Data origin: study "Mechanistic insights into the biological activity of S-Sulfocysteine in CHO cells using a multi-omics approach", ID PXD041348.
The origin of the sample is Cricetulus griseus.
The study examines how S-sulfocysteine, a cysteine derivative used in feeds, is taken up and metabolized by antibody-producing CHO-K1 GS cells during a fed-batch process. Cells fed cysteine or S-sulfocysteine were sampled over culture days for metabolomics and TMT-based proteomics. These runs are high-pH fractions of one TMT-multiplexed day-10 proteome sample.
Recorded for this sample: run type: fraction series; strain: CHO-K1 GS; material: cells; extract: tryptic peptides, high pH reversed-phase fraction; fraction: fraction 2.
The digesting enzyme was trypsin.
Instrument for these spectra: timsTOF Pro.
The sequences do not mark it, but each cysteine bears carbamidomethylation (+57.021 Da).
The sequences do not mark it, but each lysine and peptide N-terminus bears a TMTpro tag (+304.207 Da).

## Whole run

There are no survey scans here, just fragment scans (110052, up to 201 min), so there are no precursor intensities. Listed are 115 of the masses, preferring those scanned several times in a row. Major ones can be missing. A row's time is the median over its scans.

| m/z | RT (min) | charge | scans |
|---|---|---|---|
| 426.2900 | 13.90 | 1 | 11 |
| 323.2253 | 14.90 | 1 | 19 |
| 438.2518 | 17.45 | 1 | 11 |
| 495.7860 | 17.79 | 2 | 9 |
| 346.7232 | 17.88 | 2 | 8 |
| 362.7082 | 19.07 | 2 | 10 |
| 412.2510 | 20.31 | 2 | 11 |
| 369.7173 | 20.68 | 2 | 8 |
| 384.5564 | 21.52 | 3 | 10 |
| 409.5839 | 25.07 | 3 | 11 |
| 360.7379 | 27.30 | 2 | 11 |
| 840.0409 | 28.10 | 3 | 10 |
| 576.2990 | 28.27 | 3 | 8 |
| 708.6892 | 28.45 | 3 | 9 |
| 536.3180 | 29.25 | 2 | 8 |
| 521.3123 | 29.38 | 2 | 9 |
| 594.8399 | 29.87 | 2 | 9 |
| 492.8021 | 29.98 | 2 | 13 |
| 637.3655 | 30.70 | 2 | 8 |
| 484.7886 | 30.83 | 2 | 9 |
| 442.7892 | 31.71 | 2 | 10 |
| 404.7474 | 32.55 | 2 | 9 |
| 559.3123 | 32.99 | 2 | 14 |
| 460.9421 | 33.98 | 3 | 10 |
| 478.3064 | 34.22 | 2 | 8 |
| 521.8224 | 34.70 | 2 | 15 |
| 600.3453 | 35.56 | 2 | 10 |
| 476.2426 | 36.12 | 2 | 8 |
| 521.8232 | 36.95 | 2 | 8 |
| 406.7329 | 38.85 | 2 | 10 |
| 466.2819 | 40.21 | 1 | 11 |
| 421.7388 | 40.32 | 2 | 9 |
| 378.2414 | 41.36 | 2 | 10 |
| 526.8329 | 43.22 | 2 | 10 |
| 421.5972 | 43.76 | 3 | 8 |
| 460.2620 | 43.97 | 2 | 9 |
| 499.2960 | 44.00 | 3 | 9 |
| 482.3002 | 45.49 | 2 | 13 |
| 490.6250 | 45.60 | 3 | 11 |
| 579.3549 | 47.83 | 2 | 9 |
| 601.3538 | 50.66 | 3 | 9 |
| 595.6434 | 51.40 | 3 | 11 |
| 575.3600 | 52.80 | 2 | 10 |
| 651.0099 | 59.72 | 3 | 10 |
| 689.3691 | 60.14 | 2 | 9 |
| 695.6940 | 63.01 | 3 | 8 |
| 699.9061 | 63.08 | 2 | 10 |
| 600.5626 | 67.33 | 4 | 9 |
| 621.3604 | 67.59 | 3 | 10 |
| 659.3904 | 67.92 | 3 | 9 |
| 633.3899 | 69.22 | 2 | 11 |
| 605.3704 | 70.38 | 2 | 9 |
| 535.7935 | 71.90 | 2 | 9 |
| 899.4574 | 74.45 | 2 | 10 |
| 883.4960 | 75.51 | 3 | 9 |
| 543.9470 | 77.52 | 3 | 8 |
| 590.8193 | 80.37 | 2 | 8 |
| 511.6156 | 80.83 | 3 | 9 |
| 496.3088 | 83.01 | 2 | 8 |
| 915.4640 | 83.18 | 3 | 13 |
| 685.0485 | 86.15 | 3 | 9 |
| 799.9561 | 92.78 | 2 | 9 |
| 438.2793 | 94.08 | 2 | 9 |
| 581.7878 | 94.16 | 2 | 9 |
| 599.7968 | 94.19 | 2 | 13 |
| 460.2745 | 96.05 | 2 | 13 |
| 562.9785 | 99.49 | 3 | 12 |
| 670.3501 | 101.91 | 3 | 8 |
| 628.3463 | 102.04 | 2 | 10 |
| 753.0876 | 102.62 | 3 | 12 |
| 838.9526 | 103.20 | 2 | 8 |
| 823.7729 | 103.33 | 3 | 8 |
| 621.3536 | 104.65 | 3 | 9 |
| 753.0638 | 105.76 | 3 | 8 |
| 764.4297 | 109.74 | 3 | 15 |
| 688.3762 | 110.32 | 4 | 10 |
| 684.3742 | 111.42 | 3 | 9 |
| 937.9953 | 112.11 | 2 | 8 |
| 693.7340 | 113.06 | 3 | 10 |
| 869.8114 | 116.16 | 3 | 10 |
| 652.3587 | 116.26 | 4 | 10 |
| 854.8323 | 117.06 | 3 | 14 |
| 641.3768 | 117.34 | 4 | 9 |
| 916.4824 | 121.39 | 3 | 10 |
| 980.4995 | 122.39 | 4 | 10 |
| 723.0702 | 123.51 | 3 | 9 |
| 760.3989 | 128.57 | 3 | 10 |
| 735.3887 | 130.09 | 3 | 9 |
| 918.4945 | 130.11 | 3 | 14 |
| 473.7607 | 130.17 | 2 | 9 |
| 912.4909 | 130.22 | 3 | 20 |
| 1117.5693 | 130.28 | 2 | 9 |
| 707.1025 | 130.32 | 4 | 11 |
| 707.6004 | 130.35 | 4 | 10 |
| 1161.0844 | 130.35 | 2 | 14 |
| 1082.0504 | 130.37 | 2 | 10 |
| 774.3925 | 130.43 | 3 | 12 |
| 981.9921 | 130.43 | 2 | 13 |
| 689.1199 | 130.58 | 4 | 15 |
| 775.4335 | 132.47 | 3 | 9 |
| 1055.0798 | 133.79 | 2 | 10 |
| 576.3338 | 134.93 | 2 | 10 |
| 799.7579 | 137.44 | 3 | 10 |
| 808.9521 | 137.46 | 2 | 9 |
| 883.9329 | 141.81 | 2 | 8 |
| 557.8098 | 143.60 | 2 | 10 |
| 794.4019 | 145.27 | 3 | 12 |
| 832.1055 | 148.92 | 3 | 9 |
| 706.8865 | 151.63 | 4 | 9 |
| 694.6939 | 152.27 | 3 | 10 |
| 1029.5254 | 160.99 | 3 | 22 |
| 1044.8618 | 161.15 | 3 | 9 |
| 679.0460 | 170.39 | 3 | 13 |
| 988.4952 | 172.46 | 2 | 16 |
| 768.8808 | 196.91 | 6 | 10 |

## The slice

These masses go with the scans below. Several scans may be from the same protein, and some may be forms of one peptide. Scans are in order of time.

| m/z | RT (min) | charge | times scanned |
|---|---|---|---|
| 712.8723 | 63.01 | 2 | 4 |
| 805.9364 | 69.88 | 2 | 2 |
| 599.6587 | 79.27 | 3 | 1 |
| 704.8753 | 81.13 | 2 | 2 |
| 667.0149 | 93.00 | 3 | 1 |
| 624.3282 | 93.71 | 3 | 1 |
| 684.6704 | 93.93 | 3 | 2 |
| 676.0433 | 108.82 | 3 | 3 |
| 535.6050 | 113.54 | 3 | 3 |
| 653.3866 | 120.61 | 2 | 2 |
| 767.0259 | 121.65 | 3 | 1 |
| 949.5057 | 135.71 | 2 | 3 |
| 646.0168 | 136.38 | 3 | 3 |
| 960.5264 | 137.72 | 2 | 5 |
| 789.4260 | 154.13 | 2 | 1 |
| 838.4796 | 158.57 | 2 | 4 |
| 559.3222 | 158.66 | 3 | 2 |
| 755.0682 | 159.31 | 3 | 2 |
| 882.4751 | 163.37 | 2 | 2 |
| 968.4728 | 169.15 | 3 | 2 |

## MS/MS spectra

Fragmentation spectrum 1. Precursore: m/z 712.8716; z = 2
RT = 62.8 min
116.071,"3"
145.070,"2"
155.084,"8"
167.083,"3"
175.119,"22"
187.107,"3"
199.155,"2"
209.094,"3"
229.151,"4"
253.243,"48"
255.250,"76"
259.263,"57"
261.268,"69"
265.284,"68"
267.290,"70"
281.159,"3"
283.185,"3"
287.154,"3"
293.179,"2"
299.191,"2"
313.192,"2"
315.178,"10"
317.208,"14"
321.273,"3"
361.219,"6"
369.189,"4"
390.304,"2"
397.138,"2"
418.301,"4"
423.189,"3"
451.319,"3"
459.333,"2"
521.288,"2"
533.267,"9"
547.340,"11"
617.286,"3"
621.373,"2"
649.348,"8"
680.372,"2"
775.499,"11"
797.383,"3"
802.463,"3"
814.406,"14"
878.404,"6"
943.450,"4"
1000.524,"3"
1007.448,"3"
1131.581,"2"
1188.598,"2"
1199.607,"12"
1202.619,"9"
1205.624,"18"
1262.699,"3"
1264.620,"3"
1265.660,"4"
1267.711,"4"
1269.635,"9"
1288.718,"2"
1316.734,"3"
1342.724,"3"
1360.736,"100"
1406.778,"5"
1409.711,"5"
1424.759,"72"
Call: LEPGTM(+15.99)DSVR, probability 60%
Peaks accounted for: 175.119 y_1; 361.219 y_3; 390.304 a_1; 418.301 b_1; 547.340 b_2; 802.463 b_5; 814.406 y_8-CH4SO; 878.404 y_8; 943.450 y_9-CH4SO; 1000.524 b_7-CH4SO; 1007.448 y_9

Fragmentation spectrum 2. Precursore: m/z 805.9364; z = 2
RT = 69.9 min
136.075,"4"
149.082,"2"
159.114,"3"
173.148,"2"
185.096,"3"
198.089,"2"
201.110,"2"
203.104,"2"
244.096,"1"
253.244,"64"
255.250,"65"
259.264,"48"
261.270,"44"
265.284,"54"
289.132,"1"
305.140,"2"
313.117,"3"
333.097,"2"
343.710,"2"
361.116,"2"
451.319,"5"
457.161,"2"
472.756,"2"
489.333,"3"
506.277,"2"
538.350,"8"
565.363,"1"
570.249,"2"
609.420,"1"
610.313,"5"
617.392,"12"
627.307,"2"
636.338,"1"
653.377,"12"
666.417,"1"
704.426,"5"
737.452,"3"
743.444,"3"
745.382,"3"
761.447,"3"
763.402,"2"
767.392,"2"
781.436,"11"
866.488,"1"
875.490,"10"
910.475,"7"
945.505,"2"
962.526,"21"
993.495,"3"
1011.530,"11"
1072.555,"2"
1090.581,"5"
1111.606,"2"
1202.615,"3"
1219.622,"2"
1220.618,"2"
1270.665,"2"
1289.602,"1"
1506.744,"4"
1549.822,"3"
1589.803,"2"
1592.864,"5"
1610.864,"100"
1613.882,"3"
Call: YYNEATGGK, probability 70%
Peaks accounted for: 136.075 immonium Y; 451.319 y_1; 565.363 y_3; 666.417 y_4; 737.452 y_5; 745.382 b_3; 866.488 y_6; 962.526 y_7-H2O; 1610.864 prec

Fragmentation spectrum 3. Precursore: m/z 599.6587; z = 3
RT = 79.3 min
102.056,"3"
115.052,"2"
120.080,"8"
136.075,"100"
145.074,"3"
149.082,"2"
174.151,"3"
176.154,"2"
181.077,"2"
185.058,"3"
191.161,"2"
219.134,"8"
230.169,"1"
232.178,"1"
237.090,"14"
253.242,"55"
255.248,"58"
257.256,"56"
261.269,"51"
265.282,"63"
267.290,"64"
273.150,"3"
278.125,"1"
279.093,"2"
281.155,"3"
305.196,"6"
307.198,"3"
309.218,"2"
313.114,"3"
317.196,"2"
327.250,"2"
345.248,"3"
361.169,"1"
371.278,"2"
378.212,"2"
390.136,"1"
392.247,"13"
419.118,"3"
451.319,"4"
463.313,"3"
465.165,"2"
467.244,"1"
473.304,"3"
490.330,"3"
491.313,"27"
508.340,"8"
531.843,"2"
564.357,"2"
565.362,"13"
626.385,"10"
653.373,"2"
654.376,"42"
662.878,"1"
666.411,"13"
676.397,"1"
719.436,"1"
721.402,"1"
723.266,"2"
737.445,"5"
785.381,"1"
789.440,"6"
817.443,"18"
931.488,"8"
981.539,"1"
Call: SVYYNEATGGK, probability 99%
Peaks accounted for: 102.056 immonium E; 136.075 immonium Y; 392.247 b_1; 451.319 y_1; 463.313 a_2; 473.304 b_2-H2O; 490.330 y_2-H2O; 491.313 b_2; 508.340 y_2; 565.362 y_3; 626.385 a_3; 654.376 b_3; 666.411 y_4; 719.436 y_5-H2O; 737.445 y_5; 789.440 a_4; 817.443 b_4; 931.488 b_5

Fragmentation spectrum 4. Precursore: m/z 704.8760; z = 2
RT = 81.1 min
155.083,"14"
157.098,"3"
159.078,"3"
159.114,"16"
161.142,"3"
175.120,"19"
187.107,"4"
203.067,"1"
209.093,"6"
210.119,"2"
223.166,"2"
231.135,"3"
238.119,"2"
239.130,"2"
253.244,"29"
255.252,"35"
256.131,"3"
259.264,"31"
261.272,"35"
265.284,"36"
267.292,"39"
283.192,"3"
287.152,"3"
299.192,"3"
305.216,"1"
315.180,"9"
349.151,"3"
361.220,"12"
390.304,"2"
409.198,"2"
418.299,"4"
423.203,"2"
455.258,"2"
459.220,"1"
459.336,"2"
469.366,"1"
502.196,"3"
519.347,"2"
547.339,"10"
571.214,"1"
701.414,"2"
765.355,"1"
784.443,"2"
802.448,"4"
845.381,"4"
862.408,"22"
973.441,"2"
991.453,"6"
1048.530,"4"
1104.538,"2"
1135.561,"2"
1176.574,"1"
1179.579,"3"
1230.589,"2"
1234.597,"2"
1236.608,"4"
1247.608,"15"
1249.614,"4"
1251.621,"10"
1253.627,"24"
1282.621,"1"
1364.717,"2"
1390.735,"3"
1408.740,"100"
Call: LEPGTMDSVR, probability 99%
Peaks accounted for: 175.120 y_1; 305.216 intact tag; 361.220 y_3; 390.304 a_1; 418.299 b_1; 459.220 y_4-NH3; 519.347 a_2; 547.339 b_2; 701.414 b_4; 765.355 y_7; 784.443 b_5-H2O; 845.381 y_8-NH3; 862.408 y_8; 973.441 y_9-H2O; 991.453 y_9; 1048.530 b_7; 1135.561 b_8; 1408.740 prec

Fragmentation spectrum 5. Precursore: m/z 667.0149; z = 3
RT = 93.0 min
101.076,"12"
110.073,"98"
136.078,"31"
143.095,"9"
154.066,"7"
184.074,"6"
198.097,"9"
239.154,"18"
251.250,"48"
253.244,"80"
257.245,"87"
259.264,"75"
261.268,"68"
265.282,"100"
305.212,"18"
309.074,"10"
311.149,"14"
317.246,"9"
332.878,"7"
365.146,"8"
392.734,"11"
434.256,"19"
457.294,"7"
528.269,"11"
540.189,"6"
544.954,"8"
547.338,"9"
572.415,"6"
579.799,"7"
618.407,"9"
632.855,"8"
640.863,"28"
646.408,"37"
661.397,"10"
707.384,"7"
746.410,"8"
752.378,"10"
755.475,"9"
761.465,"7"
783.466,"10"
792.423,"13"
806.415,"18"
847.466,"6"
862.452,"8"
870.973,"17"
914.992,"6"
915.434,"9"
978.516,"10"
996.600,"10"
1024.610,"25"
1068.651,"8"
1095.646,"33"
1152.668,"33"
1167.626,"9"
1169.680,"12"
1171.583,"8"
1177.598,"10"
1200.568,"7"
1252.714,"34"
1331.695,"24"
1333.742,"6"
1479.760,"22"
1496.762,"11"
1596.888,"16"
Call: EIVHIQAGQCGNQIGA, probability 50%; or EIVHLQAGQCGNQIGA, probability 50%
Fragments explained for the leading candidate: 110.073 immonium H; 305.212 intact tag; 434.256 b_1; 547.338 b_2; 618.407 a_3; 640.863 b_9 2+; 646.408 b_3; 755.475 a_4; 783.466 b_4; 806.415 b_12 2+; 1024.610 b_6; 1095.646 b_7; 1152.668 b_8; 1479.760 b_11-H2O

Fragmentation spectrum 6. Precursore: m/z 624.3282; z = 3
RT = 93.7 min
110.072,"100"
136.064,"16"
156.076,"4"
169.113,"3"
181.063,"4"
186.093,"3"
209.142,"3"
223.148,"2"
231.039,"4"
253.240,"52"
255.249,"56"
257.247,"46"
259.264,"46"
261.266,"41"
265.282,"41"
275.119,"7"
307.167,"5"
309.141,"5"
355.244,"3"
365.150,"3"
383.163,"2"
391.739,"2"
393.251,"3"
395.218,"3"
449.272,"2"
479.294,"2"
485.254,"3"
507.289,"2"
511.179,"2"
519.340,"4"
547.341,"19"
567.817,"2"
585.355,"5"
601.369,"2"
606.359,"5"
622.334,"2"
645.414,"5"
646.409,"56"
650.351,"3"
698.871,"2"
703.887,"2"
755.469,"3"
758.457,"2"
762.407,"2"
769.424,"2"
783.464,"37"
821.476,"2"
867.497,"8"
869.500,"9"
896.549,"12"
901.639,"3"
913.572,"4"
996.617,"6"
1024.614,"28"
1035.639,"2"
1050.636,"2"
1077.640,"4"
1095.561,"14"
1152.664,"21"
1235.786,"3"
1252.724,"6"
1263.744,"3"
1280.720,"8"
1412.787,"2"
Call: EIVHIQAGQCGNQI, probability 50%; or EIVHLQAGQCGNQI, probability 50%
Fragments explained for the leading candidate: 110.072 immonium H; 519.340 a_2; 547.341 b_2; 646.409 b_3; 755.469 a_4; 783.464 b_4; 896.549 b_5; 996.617 a_6; 1024.614 b_6; 1077.640 b_7-H2O; 1152.664 b_8; 1252.724 a_9; 1280.720 b_9

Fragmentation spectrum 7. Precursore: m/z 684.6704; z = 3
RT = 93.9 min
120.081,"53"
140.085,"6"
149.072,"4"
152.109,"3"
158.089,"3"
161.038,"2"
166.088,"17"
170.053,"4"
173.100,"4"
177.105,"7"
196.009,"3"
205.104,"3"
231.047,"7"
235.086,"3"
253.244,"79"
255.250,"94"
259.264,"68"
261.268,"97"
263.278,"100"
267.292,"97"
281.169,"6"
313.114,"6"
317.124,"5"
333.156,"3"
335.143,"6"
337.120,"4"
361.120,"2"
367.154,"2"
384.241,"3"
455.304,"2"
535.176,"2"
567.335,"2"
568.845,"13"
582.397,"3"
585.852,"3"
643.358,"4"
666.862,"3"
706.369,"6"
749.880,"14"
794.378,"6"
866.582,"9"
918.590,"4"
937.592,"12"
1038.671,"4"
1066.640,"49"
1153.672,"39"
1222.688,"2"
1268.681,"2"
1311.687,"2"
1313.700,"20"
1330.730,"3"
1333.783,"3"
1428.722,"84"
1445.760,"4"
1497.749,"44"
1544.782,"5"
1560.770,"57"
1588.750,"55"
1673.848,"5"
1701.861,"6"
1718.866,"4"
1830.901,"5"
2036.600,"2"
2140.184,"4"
Call: KEAESCDCLQGF, probability 99%
Peaks accounted for: 120.081 immonium F; 166.088 y_1; 333.156 y_3-H2O; 937.592 b_3; 1066.640 b_4; 1153.672 b_5; 1313.700 b_6; 1428.722 b_7; 1560.770 a_8; 1588.750 b_8; 1673.848 a_9; 1701.861 b_9

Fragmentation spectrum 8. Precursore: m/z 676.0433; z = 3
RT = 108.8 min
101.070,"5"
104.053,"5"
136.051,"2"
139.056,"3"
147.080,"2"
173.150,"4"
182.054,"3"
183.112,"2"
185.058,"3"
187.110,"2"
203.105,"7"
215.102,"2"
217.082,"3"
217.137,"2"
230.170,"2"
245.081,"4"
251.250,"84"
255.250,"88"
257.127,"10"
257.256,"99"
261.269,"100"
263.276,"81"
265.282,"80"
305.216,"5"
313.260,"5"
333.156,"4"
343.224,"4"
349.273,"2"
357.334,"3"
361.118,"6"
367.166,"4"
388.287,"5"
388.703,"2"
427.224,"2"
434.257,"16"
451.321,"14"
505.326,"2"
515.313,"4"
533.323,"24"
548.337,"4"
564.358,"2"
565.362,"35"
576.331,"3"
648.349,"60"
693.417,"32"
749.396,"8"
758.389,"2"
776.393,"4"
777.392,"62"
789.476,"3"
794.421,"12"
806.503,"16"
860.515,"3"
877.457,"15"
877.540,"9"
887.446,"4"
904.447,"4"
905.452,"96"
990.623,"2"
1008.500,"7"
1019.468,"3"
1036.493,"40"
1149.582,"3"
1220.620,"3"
Call: EVDEQMLAIQNK, probability 99%
Peaks accounted for: 101.070 immonium Q; 104.053 immonium M; 305.216 intact tag; 434.257 b_1; 451.321 y_1; 505.326 a_2; 515.313 b_2-H2O; 533.323 b_2; 548.337 y_2-NH3; 565.362 y_2; 648.349 b_3; 693.417 y_3; 749.396 a_4; 777.392 b_4; 789.476 y_4-NH3; 806.503 y_4; 860.515 y_5-NH3; 877.457 a_5; 877.540 y_5; 887.446 b_5-H2O; 905.452 b_5; 990.623 y_6; 1008.500 a_6; 1019.468 b_6-NH3; 1036.493 b_6; 1149.582 b_7; 1220.620 b_8

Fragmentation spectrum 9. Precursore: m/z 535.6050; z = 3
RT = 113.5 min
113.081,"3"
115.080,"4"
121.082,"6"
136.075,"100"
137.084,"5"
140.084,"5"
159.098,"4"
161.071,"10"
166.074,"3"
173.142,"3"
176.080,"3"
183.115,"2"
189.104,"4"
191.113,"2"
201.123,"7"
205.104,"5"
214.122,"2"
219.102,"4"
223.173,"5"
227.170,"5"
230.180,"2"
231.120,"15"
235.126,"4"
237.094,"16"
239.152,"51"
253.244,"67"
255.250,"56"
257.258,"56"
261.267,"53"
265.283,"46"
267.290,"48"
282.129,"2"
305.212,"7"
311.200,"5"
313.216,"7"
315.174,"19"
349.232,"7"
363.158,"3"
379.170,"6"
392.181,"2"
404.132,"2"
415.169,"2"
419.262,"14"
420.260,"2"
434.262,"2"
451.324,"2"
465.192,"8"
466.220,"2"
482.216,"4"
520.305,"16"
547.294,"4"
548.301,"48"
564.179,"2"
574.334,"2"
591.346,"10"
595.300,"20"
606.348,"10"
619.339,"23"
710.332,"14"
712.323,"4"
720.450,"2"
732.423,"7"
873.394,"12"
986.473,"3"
Call: NEALYDICFR, probability 99%
Peaks accounted for: 136.075 immonium Y; 392.181 LYD internal; 419.262 b_1; 465.192 y_3-NH3; 482.216 y_3; 520.305 a_2; 548.301 b_2; 591.346 a_3; 595.300 y_4; 619.339 b_3; 710.332 y_5; 732.423 b_4; 873.394 y_6; 986.473 y_7

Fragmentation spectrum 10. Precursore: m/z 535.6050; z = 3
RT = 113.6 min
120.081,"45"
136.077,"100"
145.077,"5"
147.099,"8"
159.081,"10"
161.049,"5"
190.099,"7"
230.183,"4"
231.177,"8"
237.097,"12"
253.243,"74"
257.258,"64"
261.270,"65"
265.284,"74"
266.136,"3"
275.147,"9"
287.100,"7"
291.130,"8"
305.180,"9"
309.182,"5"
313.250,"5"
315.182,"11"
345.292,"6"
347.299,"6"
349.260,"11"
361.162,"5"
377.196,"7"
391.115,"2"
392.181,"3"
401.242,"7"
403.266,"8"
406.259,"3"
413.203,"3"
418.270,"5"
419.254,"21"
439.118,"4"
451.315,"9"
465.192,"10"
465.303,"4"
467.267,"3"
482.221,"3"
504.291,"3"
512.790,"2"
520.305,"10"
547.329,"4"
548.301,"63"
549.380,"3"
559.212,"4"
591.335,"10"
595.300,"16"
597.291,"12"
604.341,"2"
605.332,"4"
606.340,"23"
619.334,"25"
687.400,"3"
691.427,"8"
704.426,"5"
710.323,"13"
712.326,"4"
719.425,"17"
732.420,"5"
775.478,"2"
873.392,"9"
Same precursor as scan 9 and at about the same time. Recurring here: that scan's b_1, b_2, b_3, b_4, y_3, y_4, y_5 and y_6.
Call: NEALYDICFR, probability 99%
Peaks accounted for: 120.081 immonium F; 136.077 immonium Y; 392.181 LYD internal; 419.254 b_1; 465.192 y_3-NH3; 482.221 y_3; 520.305 a_2; 548.301 b_2; 591.335 a_3; 595.300 y_4; 619.334 b_3; 704.426 a_4; 710.323 y_5; 732.420 b_4; 873.392 y_6

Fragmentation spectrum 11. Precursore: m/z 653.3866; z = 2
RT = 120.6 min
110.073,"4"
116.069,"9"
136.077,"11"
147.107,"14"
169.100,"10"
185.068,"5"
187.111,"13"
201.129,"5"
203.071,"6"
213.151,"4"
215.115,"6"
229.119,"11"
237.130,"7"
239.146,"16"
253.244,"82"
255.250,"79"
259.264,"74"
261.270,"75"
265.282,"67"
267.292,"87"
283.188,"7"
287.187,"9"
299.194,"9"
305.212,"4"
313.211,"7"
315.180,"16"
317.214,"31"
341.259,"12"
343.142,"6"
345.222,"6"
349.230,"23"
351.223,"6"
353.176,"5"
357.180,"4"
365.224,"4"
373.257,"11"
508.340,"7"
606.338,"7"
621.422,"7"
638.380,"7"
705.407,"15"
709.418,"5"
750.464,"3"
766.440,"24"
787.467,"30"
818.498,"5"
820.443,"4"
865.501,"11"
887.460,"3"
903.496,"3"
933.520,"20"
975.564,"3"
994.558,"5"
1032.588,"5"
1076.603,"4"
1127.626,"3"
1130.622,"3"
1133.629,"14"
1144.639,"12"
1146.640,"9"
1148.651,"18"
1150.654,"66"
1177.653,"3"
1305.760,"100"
Call: VDSVLDVVR, probability 75%
Peaks accounted for: 305.212 intact tag; 373.257 y_3; 606.338 b_3; 705.407 b_4; 787.467 y_7; 818.498 b_5; 933.520 b_6; 1032.588 b_7; 1305.760 prec

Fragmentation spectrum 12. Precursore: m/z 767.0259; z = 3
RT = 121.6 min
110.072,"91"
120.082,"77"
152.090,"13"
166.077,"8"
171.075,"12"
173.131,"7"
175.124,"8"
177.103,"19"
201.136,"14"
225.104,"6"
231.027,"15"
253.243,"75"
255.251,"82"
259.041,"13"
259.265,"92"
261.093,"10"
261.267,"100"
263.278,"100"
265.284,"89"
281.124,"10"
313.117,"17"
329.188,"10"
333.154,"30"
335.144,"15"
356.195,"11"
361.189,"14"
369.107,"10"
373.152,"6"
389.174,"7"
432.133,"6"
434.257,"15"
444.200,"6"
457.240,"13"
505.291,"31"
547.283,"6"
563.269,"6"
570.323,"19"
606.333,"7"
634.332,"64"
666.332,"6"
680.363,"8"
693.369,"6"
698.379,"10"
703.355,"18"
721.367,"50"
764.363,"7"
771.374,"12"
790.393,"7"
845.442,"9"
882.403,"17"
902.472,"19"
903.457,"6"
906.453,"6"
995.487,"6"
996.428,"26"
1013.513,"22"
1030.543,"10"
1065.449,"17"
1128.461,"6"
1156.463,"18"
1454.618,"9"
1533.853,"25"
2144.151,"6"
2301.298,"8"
Call: EAESCDCLQGFQLTHSL, probability 99%
Peaks accounted for: 110.072 immonium H; 120.082 immonium F; 333.154 QGF internal; 356.195 y_3; 434.257 b_1; 457.240 y_4; 505.291 b_2; 570.323 y_5; 606.333 a_3; 634.332 b_3; 680.363 y_6-H2O; 693.369 a_4; 698.379 y_6; 703.355 b_4-H2O; 721.367 b_4; 845.442 y_7; 902.472 y_8; 996.428 b_6; 1013.513 y_9-NH3; 1030.543 y_9; 1128.461 a_7; 1156.463 b_7; 1454.618 b_10

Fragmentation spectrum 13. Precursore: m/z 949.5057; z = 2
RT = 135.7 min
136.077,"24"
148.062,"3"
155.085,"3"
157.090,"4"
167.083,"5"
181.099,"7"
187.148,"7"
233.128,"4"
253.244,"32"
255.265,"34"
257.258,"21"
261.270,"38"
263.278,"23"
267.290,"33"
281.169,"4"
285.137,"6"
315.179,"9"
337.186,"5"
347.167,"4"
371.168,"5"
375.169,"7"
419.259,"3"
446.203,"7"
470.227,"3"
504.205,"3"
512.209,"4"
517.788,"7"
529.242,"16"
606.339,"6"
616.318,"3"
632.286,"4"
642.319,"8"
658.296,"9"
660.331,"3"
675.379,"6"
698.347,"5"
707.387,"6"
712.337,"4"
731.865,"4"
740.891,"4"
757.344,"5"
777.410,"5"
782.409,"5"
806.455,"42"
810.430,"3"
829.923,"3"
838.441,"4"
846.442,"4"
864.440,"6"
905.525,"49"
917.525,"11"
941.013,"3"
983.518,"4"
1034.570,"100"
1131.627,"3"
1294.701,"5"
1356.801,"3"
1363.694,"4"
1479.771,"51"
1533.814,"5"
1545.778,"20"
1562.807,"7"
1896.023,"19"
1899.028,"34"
Call: VSDTVVEPYNATLSV, probability 99%
Peaks accounted for: 136.077 immonium Y; 375.169 PYN internal; 446.203 PYNA internal; 504.205 EPYN internal; 606.339 b_3; 660.331 PYNATL internal; 707.387 b_4; 806.455 b_5; 846.442 y_8-H2O; 864.440 y_8; 905.525 b_6; 1034.570 b_7; 1131.627 b_8; 1294.701 b_9; 1479.771 b_11; 1562.807 b_12-H2O

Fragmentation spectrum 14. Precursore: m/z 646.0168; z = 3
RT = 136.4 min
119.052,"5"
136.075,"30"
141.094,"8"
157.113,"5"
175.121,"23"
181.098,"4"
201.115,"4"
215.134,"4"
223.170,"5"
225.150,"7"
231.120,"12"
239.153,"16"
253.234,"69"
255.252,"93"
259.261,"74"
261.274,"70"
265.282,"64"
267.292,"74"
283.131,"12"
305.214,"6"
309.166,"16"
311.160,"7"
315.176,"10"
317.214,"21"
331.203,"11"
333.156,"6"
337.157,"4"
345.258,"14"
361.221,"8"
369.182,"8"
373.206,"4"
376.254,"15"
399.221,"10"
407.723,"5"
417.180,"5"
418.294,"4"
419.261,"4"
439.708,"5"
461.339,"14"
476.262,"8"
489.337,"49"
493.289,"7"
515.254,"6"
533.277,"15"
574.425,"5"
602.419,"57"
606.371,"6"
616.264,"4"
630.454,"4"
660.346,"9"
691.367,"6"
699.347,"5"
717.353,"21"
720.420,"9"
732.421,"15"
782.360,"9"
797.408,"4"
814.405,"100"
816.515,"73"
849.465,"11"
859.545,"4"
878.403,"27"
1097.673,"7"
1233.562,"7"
Call: AILVDLEPGTM(+15.99)DSVR, probability 99%
Peaks accounted for: 175.121 y_1; 305.214 intact tag; 361.221 y_3; 376.254 b_1; 439.708 y_8 2+; 461.339 a_2; 489.337 b_2; 574.425 a_3; 602.419 b_3; 717.353 y_7-CH4SO; 814.405 y_8-CH4SO; 816.515 b_5; 878.403 y_8

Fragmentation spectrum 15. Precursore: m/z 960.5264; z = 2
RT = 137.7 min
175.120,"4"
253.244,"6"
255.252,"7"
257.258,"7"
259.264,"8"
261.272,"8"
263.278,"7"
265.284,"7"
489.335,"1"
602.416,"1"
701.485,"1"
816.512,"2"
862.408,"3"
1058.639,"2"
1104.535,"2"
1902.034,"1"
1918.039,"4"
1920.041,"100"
Compared with scan 14, this peptide measures about 15.99 Da lighter. Recurring here: that scan's b_2, b_3, b_5 and y_1. Shifted by that mass: that scan's y_8 to 862.408.
Call: AILVDLEPGTMDSVR, probability 90%
Peaks accounted for: 175.120 y_1; 489.335 b_2; 602.416 b_3; 701.485 b_4; 816.512 b_5; 862.408 y_8; 1058.639 b_7; 1104.535 y_10; 1920.041 prec

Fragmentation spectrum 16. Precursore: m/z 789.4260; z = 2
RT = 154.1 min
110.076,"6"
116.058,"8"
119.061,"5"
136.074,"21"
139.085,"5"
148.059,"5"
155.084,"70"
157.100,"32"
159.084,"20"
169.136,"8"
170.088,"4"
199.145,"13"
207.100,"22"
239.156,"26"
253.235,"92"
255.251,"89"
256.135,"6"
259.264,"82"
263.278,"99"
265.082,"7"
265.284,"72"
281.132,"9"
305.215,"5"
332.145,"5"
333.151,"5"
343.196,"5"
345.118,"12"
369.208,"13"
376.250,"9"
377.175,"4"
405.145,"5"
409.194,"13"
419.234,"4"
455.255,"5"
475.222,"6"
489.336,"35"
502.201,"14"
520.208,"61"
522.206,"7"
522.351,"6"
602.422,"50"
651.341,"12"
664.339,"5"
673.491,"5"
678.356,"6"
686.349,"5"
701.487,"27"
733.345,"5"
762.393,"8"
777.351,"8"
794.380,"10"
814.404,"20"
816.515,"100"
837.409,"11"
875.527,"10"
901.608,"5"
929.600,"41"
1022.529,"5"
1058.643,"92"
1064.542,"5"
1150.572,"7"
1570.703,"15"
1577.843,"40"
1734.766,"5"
Compared with scan 15, this peptide measures about 342.20 Da lighter. Recurring here: that scan's b_2, b_3, b_4, b_5 and b_7. Shifted by that mass: scan 15's y_8 to 520.208 (y_5 here).
Call: AILVDLEPGTMD, probability 99%
Peaks accounted for: 265.082 y_2; 305.215 intact tag; 376.250 b_1; 405.145 y_4-H2O; 489.336 b_2; 502.201 y_5-H2O; 520.208 y_5; 602.422 b_3; 673.491 a_4; 701.487 b_4; 816.515 b_5; 901.608 a_6; 929.600 b_6; 1058.643 b_7; 1577.843 prec

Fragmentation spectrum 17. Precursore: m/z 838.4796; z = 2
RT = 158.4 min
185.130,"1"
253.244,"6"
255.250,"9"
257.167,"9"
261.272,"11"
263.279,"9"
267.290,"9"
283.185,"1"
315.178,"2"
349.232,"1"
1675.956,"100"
Call: GAELVDSVLDVVR, probability 60%
Peaks accounted for: 1675.956 prec

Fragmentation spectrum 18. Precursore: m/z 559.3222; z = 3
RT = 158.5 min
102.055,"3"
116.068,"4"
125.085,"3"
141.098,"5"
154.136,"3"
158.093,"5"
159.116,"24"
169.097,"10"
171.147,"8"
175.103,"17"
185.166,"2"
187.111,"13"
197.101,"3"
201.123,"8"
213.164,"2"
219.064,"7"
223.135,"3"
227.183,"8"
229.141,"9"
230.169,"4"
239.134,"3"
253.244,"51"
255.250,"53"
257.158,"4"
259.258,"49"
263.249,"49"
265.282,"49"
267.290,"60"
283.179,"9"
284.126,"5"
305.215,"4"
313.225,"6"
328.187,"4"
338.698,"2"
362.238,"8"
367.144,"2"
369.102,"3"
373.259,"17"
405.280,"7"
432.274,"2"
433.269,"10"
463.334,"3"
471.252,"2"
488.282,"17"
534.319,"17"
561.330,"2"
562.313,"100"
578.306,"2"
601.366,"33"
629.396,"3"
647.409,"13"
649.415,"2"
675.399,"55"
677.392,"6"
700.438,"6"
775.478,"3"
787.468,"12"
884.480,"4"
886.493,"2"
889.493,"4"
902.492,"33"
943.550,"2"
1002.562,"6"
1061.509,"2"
Call: GAELVDSVLDVVR, probability 99%
Peaks accounted for: 102.055 immonium E; 158.093 y_1-NH3; 257.158 y_2-NH3; 305.215 intact tag; 328.187 LVD internal; 362.238 b_1; 373.259 y_3; 405.280 a_2; 433.269 b_2; 471.252 y_4-NH3; 488.282 y_4; 534.319 a_3; 562.313 b_3; 601.366 y_5; 675.399 b_4; 700.438 y_6; 787.468 y_7; 884.480 y_8-H2O; 889.493 b_6; 902.492 y_8

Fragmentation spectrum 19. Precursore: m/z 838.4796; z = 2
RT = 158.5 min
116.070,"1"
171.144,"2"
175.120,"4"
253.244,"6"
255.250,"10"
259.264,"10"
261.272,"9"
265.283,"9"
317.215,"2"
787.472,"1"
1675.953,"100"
Call: GAELVDSVLDVVR, probability 60%
Peaks accounted for: 175.120 y_1; 787.472 y_7; 1675.953 prec

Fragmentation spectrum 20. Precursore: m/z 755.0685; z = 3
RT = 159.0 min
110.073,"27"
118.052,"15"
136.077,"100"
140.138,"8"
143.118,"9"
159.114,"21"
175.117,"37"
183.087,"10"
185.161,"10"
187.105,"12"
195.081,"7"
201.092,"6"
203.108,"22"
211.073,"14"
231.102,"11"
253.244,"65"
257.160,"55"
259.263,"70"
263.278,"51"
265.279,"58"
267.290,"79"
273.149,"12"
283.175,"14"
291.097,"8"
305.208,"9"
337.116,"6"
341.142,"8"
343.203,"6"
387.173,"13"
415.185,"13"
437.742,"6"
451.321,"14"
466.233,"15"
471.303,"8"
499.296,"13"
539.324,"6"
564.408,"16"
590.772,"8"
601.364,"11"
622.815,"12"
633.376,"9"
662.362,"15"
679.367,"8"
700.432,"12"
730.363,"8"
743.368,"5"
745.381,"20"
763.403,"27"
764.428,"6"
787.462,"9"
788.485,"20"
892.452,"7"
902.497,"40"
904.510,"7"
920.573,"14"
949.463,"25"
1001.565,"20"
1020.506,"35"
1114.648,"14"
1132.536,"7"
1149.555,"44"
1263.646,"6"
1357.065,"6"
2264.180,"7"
Compared with scan 18, this peptide measures about 587.24 Da heavier. Recurring here: that scan's y_5, y_6, y_7 and y_8. Shifted by that mass: that scan's b_1 to 949.463 (b_6 here), b_2 to 1020.506 (b_7 here), b_3 to 1149.555 (b_8 here).
Call: GHYTEGAELVDSVLDVVR, probability 99%
Peaks accounted for: 110.073 immonium H; 136.077 immonium Y; 175.117 y_1; 257.160 y_2-NH3; 466.233 b_6-H2O 2+; 471.303 a_2; 499.296 b_2; 601.364 y_5; 622.815 b_9-H2O 2+; 662.362 b_3; 700.432 y_6; 745.381 b_4-H2O; 763.403 b_4; 787.462 y_7; 892.452 b_5; 902.497 y_8; 949.463 b_6; 1001.565 y_9; 1020.506 b_7; 1114.648 y_10; 1149.555 b_8

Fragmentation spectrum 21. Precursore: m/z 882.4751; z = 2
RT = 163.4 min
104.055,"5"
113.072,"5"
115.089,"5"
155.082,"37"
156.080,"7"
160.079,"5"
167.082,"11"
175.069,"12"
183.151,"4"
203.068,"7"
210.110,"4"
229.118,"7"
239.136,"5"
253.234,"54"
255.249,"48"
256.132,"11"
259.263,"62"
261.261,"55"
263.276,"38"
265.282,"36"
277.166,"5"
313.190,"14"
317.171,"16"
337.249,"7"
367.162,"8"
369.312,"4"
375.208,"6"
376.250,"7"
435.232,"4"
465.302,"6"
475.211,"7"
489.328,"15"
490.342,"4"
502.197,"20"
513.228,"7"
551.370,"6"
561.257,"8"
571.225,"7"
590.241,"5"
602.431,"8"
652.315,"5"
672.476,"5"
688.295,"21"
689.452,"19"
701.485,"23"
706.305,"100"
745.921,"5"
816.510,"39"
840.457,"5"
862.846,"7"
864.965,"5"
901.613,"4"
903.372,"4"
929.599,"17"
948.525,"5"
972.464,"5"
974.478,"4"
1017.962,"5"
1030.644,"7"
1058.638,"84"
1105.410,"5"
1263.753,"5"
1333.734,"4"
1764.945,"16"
Against scan 15, the neutral mass is about 156.10 Da lighter. Shared peaks include scan 15's b_4, b_5 and b_7. Shifted by that mass: that scan's y_8 to 706.305 (y_7 here).
Call: AILVDLEPGTMDSV, probability 99%
Peaks accounted for: 376.250 b_1; 502.197 PGTMD internal; 688.295 y_7-H2O; 701.485 b_4; 706.305 y_7; 816.510 b_5; 929.599 b_6; 1030.644 a_7; 1058.638 b_7

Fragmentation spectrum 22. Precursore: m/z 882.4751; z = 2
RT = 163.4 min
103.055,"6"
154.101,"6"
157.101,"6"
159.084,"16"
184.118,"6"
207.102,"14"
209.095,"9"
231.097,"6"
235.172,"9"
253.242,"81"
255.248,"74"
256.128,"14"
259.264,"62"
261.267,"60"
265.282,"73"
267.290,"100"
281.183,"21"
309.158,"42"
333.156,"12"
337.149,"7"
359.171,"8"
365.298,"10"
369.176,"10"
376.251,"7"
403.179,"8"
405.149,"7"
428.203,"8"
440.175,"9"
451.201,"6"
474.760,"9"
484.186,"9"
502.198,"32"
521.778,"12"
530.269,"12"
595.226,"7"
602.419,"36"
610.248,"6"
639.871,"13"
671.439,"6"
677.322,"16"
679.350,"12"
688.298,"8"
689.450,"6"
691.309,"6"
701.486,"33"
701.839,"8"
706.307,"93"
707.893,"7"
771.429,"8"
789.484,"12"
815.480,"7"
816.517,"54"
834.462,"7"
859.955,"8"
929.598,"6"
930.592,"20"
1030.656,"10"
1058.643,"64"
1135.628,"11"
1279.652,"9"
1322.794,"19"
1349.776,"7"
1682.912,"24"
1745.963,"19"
The same precursor as scan 21 and at about the same time. The peaks in common include that scan's b_1, b_4, b_5, b_6, b_7 and y_7.
Call: AILVDLEPGTMDSV, probability 80%
Peaks accounted for: 256.128 PGT internal; 376.251 b_1; 502.198 PGTMD internal; 602.419 b_3; 688.298 y_7-H2O; 701.486 b_4; 706.307 y_7; 816.517 b_5; 929.598 b_6; 1058.643 b_7

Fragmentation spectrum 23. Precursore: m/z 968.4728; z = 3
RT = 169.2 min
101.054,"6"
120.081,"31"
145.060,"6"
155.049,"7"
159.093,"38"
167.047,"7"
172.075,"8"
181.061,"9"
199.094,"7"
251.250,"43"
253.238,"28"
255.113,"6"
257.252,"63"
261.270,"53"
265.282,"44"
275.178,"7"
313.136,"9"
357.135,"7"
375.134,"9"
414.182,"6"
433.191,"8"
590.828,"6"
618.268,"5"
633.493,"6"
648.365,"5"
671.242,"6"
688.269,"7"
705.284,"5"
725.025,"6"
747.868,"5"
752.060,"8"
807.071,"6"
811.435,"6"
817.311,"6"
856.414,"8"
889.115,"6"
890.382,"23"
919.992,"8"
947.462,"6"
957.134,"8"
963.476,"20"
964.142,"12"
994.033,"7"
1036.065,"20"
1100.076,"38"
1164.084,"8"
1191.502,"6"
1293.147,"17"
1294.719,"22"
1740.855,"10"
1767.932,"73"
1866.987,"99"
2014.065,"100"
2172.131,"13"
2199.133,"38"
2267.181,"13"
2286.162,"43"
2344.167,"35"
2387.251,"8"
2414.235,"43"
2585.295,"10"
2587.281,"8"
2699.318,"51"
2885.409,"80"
Call: unidentified

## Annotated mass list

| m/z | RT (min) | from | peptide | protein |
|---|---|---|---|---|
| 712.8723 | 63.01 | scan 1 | LEPGTM(+15.99)DSVR (uncertain) | TUBB5, if the peptide is right |
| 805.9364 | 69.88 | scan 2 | YYNEATGGK (uncertain) | TUBB5, if the peptide is right |
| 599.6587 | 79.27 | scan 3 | SVYYNEATGGK | TUBB5 |
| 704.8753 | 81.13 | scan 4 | LEPGTMDSVR | TUBB5 |
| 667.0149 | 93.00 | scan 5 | EIVHIQAGQCGNQIGA (I or L uncertain) | TUBB5 |
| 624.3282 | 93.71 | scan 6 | EIVHIQAGQCGNQI (I or L uncertain) | TUBB5 |
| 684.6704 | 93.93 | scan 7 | KEAESCDCLQGF | TUBB5 |
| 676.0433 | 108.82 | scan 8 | EVDEQMLAIQNK | a variant or close relative of TUBB5 |
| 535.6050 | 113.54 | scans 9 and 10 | NEALYDICFR | TUBB5 |
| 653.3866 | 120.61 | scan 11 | VDSVLDVVR (uncertain) | TUBB5, if the peptide is right |
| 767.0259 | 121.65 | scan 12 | EAESCDCLQGFQLTHSL | TUBB5 |
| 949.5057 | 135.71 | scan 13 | VSDTVVEPYNATLSV | TUBB5 |
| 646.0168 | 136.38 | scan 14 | AILVDLEPGTM(+15.99)DSVR | TUBB5 |
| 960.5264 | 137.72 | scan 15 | AILVDLEPGTMDSVR | TUBB5 |
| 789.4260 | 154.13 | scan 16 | AILVDLEPGTMD | TUBB5 |
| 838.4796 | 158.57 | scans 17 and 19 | GAELVDSVLDVVR (uncertain) | TUBB5, if the peptide is right |
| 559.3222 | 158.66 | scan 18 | GAELVDSVLDVVR | TUBB5 |
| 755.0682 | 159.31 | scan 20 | GHYTEGAELVDSVLDVVR | TUBB5 |
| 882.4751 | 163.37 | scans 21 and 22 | AILVDLEPGTMDSV | TUBB5 |
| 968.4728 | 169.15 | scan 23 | not assigned | - |

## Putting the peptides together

- Scans 3, 4, 5, 6, 7, 8, 9, 10, 12, 13, 14, 15, 16, 18, 20 and 21: 14 peptides of Tubulin beta-5 chain (TUBB5, P69893) or of its close relatives. Scans 1, 2, 11, 17, 19 and 22 may belong here too.